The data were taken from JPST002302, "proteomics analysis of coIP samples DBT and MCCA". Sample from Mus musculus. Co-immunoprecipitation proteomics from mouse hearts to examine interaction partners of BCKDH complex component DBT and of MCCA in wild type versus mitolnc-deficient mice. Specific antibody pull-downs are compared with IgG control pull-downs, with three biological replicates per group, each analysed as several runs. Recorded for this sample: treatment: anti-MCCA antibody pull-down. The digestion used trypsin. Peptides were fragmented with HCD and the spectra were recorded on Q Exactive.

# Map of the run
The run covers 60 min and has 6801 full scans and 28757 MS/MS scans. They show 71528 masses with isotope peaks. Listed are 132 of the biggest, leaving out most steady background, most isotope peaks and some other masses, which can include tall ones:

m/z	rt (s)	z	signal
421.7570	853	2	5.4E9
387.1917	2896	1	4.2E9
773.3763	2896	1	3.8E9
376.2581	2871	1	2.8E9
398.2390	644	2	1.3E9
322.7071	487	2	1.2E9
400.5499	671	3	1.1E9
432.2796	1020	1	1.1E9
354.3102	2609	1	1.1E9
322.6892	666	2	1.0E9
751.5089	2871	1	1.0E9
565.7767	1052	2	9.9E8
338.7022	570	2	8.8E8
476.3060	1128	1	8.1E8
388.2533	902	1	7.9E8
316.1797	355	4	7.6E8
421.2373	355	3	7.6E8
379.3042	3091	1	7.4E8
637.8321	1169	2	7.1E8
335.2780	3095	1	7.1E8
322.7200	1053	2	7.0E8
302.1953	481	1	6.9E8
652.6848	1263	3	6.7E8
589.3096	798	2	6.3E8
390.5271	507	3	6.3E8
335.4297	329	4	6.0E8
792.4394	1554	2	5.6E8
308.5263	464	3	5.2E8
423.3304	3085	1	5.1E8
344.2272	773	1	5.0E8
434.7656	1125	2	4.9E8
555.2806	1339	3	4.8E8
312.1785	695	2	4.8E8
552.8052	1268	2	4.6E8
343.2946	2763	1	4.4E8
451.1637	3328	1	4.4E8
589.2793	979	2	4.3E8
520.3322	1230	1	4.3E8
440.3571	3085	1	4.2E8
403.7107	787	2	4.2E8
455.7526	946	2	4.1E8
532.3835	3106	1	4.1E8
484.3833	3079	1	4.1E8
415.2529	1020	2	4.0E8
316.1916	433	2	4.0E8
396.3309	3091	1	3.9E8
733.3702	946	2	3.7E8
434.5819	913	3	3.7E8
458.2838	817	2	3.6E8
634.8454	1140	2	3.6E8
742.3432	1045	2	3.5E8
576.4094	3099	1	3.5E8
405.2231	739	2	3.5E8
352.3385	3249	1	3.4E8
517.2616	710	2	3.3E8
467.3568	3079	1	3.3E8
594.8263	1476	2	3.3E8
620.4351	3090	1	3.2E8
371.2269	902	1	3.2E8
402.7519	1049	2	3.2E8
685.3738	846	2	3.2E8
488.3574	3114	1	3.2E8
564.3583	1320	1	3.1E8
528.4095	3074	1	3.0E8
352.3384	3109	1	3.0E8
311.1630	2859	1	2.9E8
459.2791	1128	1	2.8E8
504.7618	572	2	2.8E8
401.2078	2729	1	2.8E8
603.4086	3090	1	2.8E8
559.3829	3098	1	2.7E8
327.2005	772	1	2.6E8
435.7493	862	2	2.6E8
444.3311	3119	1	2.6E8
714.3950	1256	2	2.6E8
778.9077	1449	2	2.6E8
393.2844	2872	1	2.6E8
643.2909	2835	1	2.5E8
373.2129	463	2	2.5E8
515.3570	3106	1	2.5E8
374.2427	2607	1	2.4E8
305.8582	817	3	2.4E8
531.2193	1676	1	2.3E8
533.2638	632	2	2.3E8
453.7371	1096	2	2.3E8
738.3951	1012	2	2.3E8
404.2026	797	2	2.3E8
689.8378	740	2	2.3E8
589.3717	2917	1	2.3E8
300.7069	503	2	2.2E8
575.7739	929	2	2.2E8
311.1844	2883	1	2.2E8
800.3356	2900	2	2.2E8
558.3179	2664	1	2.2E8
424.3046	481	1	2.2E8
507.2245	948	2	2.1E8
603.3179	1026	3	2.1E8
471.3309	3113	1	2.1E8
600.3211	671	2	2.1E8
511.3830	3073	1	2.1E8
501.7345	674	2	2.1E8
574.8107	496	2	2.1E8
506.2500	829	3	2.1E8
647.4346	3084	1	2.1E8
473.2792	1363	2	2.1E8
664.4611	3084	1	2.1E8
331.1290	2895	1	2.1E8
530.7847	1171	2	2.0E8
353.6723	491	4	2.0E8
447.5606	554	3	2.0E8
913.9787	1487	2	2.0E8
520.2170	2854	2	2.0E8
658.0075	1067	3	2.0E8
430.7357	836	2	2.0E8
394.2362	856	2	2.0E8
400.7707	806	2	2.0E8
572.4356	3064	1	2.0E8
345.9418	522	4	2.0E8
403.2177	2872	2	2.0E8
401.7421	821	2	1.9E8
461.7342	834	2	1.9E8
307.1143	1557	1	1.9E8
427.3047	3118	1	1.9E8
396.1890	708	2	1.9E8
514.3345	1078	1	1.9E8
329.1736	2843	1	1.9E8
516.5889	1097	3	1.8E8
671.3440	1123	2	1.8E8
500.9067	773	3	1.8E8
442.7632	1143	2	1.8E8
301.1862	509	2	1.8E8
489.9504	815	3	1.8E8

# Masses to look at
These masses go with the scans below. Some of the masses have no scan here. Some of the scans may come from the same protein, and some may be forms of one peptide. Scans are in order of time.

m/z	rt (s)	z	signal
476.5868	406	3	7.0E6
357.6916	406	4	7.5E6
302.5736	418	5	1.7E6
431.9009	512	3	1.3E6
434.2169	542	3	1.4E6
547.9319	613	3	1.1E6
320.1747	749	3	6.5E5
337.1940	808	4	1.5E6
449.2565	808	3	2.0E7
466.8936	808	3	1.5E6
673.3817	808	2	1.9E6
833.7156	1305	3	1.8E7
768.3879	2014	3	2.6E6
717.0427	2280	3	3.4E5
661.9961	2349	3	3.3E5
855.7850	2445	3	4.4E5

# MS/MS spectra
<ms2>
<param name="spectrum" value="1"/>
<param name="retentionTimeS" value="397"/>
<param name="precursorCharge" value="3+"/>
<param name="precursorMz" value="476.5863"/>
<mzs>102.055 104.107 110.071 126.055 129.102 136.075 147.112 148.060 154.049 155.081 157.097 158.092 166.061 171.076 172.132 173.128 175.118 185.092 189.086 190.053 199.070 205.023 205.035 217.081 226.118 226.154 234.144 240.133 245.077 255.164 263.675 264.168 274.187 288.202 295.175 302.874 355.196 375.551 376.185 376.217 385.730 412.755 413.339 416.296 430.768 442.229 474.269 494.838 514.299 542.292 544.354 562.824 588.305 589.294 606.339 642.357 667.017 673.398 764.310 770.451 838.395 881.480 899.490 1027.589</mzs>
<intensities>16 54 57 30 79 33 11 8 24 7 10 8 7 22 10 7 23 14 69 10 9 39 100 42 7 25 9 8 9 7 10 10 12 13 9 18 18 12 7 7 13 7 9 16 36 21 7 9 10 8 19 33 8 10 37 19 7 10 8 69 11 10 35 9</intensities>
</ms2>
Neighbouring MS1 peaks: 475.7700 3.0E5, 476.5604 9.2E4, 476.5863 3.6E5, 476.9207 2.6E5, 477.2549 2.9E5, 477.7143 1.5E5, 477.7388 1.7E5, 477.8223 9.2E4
Best hit: SESPKEPEQLRK
Certainty: near certain
Ions assigned: 147.112 y1, 416.296 y3, 544.354 y4, 673.398 y5, 770.451 y6, 385.730 y6^2+, 899.490 y7, 1027.589 y8, 514.299 y8^2+, 562.824 y9^2+, 375.551 y9^3+, 606.339 y10^2+, 217.081 b2, 129.102 y1-H2O, 264.168 y4-NH3^2+, 881.480 y7-H2O, 199.070 b2-H2O, 189.086 a2, 355.196 internal-PKE, 442.229 internal-ESPK, 102.055 imm(E)

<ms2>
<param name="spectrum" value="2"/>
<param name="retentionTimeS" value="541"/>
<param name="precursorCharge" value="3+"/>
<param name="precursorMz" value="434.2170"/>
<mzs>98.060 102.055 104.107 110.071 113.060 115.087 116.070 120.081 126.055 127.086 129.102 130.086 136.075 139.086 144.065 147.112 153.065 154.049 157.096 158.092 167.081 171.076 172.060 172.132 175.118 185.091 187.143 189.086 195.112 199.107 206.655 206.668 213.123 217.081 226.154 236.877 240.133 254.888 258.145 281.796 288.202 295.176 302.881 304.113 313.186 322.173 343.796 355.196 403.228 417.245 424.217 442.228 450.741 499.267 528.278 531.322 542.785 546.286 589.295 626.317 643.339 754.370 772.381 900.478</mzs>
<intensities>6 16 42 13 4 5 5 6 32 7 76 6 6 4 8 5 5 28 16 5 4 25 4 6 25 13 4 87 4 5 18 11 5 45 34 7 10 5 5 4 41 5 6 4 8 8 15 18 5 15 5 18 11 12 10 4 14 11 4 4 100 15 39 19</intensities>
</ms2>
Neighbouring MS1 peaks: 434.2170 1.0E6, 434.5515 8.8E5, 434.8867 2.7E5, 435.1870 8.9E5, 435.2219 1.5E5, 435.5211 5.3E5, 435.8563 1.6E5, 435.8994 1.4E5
Relative to scan 1, the neutral mass is about 127.11 Da lighter. The peaks in common include scan 1's b2. Moved by the same mass, divided by the ion's charge: that scan's y4 to 417.245 (y3 here), y5 to 546.286 (y4 here), y6 to 643.339 (y5 here), y6^2+ to 322.173 (y5^2+ here), y7 to 772.381 (y6 here).
Best hit: SESPKEPEQ[Deamidated]LR
Certainty: near certain
Ions assigned: 175.118 y1, 288.202 y2, 417.245 y3, 546.286 y4, 643.339 y5, 322.173 y5^2+, 772.381 y6, 900.478 y7, 450.741 y7^2+, 499.267 y8^2+, 542.785 y9^2+, 217.081 b2, 304.113 b3, 158.092 y1-NH3, 528.278 y4-H2O, 626.317 y5-NH3, 754.370 y6-H2O, 442.228 y7-NH3^2+, 189.086 a2, 157.096 internal-SP-CO, 167.081 internal-SP-H2O, 185.091 internal-SP, 226.154 internal-PK, 240.133 internal-KE-H2O, 258.145 internal-KE, 295.176 internal-SPK-H2O, 313.186 internal-SPK, 355.196 internal-PKE, 102.055 imm(E)

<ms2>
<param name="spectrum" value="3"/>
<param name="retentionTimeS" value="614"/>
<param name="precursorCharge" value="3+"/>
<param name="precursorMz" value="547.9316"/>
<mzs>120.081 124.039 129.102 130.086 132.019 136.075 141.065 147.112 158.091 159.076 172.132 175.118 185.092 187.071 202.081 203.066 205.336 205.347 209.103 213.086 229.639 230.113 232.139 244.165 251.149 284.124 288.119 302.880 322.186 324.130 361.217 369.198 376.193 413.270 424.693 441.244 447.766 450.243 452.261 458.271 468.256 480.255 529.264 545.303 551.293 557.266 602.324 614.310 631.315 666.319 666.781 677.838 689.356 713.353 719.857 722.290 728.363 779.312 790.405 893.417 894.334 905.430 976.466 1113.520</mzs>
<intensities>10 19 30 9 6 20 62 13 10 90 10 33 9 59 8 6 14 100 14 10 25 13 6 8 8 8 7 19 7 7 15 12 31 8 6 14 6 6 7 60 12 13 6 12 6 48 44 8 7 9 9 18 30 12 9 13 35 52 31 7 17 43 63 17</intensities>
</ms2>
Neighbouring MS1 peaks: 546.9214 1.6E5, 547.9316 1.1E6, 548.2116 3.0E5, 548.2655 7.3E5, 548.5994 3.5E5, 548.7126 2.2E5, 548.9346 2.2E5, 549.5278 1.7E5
Best hit: GETGALHAN[Deamidated]TSGSPSVR
Certainty: near certain
Ions assigned: 175.118 y1, 361.217 y3, 458.271 y4, 229.639 y4^2+, 545.303 y5, 602.324 y6, 689.356 y7, 790.405 y8, 905.430 y9, 976.466 y10, 1113.520 y11, 557.266 y11^2+, 677.838 y14^2+, 728.363 y15^2+, 187.071 b2, 288.119 b3, 529.264 b6, 666.319 b7, 158.091 y1-NH3, 441.244 y4-NH3, 159.076 a2, 185.092 internal-SP, 209.103 internal-HA, 230.113 internal-TGA, 251.149 internal-LH, 322.186 internal-ALH, 324.130 internal-HAN[Deamidated]

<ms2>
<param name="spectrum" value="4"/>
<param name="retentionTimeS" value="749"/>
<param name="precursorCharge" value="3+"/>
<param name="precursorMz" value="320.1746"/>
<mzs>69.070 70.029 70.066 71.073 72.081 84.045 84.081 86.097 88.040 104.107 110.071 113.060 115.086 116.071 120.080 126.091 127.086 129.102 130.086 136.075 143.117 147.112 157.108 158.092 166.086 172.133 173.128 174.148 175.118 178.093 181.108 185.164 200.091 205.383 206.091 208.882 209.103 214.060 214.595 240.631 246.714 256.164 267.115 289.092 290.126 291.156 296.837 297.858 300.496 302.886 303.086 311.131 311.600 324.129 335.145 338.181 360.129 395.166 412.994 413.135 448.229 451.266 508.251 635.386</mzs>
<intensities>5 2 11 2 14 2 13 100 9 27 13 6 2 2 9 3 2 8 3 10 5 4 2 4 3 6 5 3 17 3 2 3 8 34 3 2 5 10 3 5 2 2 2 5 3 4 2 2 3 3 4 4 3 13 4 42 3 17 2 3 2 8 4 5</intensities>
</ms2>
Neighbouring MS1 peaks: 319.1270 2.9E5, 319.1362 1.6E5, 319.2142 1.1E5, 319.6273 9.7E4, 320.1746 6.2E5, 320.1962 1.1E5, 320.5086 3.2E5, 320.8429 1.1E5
Best hit: DAHALIYR
Certainty: near certain
Ions assigned: 175.118 y1, 338.181 y2, 451.266 y3, 635.386 y5, 324.129 b3, 395.166 b4, 508.251 b5, 157.108 y1-H2O, 158.092 y1-NH3, 88.040 a1, 181.108 internal-AH-CO, 209.103 internal-AH, 86.097 imm(L/I), 110.071 imm(H), 136.075 imm(Y)

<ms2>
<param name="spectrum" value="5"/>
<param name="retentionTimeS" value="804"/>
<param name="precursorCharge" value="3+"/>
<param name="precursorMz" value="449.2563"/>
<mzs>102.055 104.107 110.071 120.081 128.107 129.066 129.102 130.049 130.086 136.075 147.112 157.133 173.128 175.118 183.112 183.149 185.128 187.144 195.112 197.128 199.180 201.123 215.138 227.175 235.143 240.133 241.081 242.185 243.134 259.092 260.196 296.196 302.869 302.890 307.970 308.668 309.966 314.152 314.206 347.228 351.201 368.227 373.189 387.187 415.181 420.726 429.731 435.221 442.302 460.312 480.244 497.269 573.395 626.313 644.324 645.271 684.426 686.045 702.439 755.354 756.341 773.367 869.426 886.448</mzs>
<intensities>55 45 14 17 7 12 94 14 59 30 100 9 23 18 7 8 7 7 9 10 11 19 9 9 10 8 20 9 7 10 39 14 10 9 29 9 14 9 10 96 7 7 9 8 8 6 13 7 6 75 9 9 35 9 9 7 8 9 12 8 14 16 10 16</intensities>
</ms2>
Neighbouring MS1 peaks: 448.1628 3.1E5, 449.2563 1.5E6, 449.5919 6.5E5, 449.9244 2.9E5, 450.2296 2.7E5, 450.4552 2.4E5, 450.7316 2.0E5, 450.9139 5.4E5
Best hit: KKEEEELISLK
Certainty: near certain
Ions assigned: 147.112 y1, 260.196 y2, 347.228 y3, 460.312 y4, 573.395 y5, 702.439 y6, 129.102 b2^2+, 644.324 b5, 773.367 b6, 387.187 b6^2+, 886.448 b7, 130.086 y1-NH3, 242.185 y2-H2O, 442.302 y4-H2O, 684.426 y6-H2O, 368.227 b3-H2O, 497.269 b4-H2O, 626.313 b5-H2O, 314.152 b5-NH3^2+, 755.354 b6-H2O, 756.341 b6-NH3, 869.426 b7-NH3, 173.128 internal-IS-CO, 183.112 internal-IS-H2O, 199.180 internal-LI-CO, 201.123 internal-IS, 215.138 internal-EL-CO, 227.175 internal-LI, 241.081 internal-EE-H2O, 243.134 internal-EL, 259.092 internal-EE, 296.196 internal-LIS-H2O, 314.206 internal-LIS, 102.055 imm(E)

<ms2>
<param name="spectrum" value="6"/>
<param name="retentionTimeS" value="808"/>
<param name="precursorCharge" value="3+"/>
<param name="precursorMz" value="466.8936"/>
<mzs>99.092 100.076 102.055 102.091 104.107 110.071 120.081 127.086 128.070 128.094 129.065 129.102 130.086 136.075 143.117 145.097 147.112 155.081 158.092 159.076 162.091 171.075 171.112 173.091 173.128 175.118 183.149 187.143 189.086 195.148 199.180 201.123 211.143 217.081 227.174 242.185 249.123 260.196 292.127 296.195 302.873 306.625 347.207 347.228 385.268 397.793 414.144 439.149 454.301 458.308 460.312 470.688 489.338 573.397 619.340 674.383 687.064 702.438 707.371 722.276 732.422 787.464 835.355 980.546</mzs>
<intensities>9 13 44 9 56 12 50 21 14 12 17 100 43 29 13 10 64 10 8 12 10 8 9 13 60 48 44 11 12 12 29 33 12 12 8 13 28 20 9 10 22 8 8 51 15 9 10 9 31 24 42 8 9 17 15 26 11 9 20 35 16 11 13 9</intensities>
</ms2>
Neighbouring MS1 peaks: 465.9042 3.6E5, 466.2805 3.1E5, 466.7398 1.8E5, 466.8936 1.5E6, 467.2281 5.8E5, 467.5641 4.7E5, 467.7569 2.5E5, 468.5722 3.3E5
Compared with scan 5, the neutral mass is about 52.91 Da heavier. Recurring here: scan 5's b2^2+, y1, y2, y3, y4, y5 and y6.
Best hit: KKEEEELISLK with an iron(III) ion in place of three protons (+52.911 Da); the site is not settled
Certainty: very likely
Ions assigned: 147.112 y1, 260.196 y2, 347.228 y3, 460.312 y4, 573.397 y5, 702.438 y6, 129.102 b2^2+, 439.149 b3, 130.086 y1-NH3, 242.185 y2-H2O, 102.055 imm(E)

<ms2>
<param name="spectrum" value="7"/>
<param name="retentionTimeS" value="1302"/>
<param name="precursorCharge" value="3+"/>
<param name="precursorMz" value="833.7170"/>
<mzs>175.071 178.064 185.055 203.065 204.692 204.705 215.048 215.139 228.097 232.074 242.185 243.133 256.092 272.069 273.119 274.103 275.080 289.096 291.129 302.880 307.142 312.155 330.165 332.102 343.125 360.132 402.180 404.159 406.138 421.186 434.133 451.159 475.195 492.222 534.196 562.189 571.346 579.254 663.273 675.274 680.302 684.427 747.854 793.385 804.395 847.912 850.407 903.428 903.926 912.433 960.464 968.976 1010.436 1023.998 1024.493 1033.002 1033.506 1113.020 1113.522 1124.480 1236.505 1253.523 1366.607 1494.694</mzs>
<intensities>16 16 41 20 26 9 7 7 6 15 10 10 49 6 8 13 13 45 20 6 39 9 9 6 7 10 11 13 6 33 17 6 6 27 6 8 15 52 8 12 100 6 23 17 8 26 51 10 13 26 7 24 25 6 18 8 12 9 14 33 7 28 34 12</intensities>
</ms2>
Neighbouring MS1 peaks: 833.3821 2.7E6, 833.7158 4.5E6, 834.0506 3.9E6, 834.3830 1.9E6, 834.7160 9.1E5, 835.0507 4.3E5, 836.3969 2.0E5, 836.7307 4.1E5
Best hit: unassigned

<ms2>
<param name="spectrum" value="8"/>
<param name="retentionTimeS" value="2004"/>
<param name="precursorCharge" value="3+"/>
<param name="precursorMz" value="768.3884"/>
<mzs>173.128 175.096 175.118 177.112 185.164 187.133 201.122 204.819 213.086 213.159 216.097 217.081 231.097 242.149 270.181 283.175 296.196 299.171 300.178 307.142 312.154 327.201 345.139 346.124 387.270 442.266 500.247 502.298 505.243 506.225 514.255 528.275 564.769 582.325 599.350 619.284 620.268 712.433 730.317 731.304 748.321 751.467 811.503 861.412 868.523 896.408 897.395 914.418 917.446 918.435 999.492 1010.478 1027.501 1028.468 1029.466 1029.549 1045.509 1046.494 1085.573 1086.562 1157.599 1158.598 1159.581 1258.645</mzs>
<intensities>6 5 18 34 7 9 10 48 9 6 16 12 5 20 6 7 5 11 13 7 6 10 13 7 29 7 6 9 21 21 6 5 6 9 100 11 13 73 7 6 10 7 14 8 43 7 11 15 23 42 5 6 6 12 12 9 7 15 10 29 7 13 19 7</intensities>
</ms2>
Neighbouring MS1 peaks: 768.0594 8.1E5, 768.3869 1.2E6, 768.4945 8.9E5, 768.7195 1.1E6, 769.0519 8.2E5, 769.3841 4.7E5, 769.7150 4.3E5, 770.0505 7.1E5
Best hit: unknown

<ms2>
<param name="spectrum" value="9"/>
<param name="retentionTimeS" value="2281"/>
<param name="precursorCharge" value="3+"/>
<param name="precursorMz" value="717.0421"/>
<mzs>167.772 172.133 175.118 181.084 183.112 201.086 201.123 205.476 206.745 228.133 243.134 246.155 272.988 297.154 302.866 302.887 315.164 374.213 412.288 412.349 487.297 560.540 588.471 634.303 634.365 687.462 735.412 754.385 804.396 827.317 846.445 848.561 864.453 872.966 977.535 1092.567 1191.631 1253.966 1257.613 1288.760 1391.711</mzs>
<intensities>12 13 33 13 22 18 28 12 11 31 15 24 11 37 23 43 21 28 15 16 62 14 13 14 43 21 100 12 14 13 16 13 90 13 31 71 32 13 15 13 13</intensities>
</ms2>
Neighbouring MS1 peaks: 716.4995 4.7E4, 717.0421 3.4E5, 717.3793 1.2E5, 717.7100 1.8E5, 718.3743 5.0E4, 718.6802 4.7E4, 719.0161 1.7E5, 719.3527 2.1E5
Best hit: INSVSSGLAEVDLETFLQAR
Certainty: near certain
Ions assigned: 175.118 y1, 246.155 y2, 374.213 y3, 487.297 y4, 634.365 y5, 735.412 y6, 864.453 y7, 977.535 y8, 1092.567 y9, 1191.631 y10, 1391.711 y12, 228.133 b2, 315.164 b3, 846.445 y7-H2O, 297.154 b3-H2O, 201.086 internal-AE, 243.134 internal-LE

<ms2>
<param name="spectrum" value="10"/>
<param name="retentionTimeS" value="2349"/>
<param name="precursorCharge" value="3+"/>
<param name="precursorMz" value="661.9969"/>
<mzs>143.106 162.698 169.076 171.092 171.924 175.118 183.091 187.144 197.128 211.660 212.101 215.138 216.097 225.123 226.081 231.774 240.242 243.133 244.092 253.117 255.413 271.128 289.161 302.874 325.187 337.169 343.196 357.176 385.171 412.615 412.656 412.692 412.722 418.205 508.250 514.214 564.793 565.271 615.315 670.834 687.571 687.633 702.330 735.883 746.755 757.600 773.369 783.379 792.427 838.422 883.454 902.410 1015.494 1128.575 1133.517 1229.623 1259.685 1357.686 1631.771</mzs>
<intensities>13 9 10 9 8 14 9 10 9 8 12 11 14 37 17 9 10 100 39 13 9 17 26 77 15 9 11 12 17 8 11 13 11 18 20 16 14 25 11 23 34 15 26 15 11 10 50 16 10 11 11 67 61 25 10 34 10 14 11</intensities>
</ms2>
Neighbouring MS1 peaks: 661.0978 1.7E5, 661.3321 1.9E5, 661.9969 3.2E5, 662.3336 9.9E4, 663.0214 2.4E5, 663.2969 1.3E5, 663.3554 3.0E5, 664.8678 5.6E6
Best hit: [Acetyl]-DLNELQTLIEAHFENR
Certainty: very likely
Ions assigned: 175.118 y1, 289.161 y2, 418.205 y3, 565.271 y4, 702.330 y5, 773.369 y6, 902.410 y7, 1015.494 y8, 508.250 y8^2+, 1128.575 y9, 564.793 y9^2+, 1229.623 y10, 615.315 y10^2+, 1357.686 y11, 735.883 y12^2+, 271.128 b2, 385.171 b3, 514.214 b4, 670.834 y11-NH3^2+, 253.117 b2-H2O, 243.133 a2, 357.176 a3, 187.144 internal-TL-CO, 197.128 internal-TL-H2O, 215.138 internal-TL, 216.097 internal-NE-CO, 226.081 internal-NE-H2O, 244.092 internal-NE, 325.187 internal-LQT-H2O, 343.196 internal-LQT

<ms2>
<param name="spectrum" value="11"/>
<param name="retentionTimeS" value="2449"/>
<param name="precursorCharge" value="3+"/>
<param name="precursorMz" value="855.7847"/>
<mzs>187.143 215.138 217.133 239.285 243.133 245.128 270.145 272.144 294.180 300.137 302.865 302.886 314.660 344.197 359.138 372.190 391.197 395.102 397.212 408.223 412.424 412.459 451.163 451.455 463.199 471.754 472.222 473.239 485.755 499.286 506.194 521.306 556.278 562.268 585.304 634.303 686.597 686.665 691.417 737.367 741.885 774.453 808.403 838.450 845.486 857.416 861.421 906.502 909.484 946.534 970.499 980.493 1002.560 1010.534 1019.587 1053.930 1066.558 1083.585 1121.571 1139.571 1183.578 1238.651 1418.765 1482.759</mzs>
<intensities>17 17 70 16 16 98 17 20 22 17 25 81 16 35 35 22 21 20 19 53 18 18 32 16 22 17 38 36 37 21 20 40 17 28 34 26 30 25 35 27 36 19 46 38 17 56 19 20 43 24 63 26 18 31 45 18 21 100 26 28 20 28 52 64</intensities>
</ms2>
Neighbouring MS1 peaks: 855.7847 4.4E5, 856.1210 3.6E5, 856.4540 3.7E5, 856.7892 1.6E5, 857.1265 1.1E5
Best hit: KLEQPM[Oxidation]NLIPFVETAM[Oxidation]GLLNFK
Certainty: near certain
Ions assigned: 294.180 y2, 408.223 y3, 521.306 y4, 691.417 y6, 838.450 y7, 909.484 y8, 1010.534 y9, 1139.571 y10, 1238.651 y11, 1482.759 y13, 741.885 y13^2+, 499.286 b4, 372.190 b6^2+, 857.416 b7, 970.499 b8, 485.755 b8^2+, 1083.585 b9, 391.197 y3-NH3, 774.453 y7-CH4SO, 845.486 y8-CH4SO, 946.534 y9-CH4SO, 1121.571 y10-H2O, 1418.765 y13-CH4SO, 906.502 b8-CH4SO, 1019.587 b9-CH4SO, 1066.558 b9-NH3, 344.197 internal-PFV, 359.138 internal-PM[Oxidation]N, 472.222 internal-PM[Oxidation]NL, 473.239 internal-PFVE, 585.304 internal-PM[Oxidation]NLI

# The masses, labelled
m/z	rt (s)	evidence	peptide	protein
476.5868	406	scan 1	SESPKEPEQLRK	Hnrnpa1
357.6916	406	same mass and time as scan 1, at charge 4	SESPKEPEQLRK	Hnrnpa1
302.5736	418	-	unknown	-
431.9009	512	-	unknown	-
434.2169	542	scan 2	SESPKEPEQ[Deamidated]LR	Hnrnpa1
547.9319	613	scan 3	GETGALHAN[Deamidated]TSGSPSVR	Coq3
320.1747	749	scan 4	DAHALIYR	Mrpl39
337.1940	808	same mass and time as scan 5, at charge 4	KKEEEELISLK	Tnnt2
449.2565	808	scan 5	KKEEEELISLK	Tnnt2
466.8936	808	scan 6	KKEEEELISLK + an iron(III) ion in place of three protons (+52.911 Da) (site open)	Tnnt2
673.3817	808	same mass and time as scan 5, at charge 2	KKEEEELISLK	Tnnt2
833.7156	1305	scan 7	unknown	-
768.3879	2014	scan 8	unknown	-
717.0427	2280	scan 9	INSVSSGLAEVDLETFLQAR	Clybl
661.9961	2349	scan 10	[Acetyl]-DLNELQTLIEAHFENR	Tnnt2
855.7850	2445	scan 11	KLEQPM[Oxidation]NLIPFVETAM[Oxidation]GLLNFK	Clybl

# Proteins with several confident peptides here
- Scans 1 and 2: 2 peptides of Heterogeneous nuclear ribonucleoprotein A1 (Hnrnpa1, P49312). These scans cover residues 4-15 of its 320 residues.
- Scans 5, 6 and 10: 2 peptides of Troponin T, cardiac muscle (Tnnt2, P50752). These scans cover residues 111-137 of its 301 residues.
- Scans 9 and 11: 2 peptides of Citramalyl-CoA lyase, mitochondrial (Clybl, Q8R4N0). These scans cover residues 106-125 and 157-178 of its 338 residues.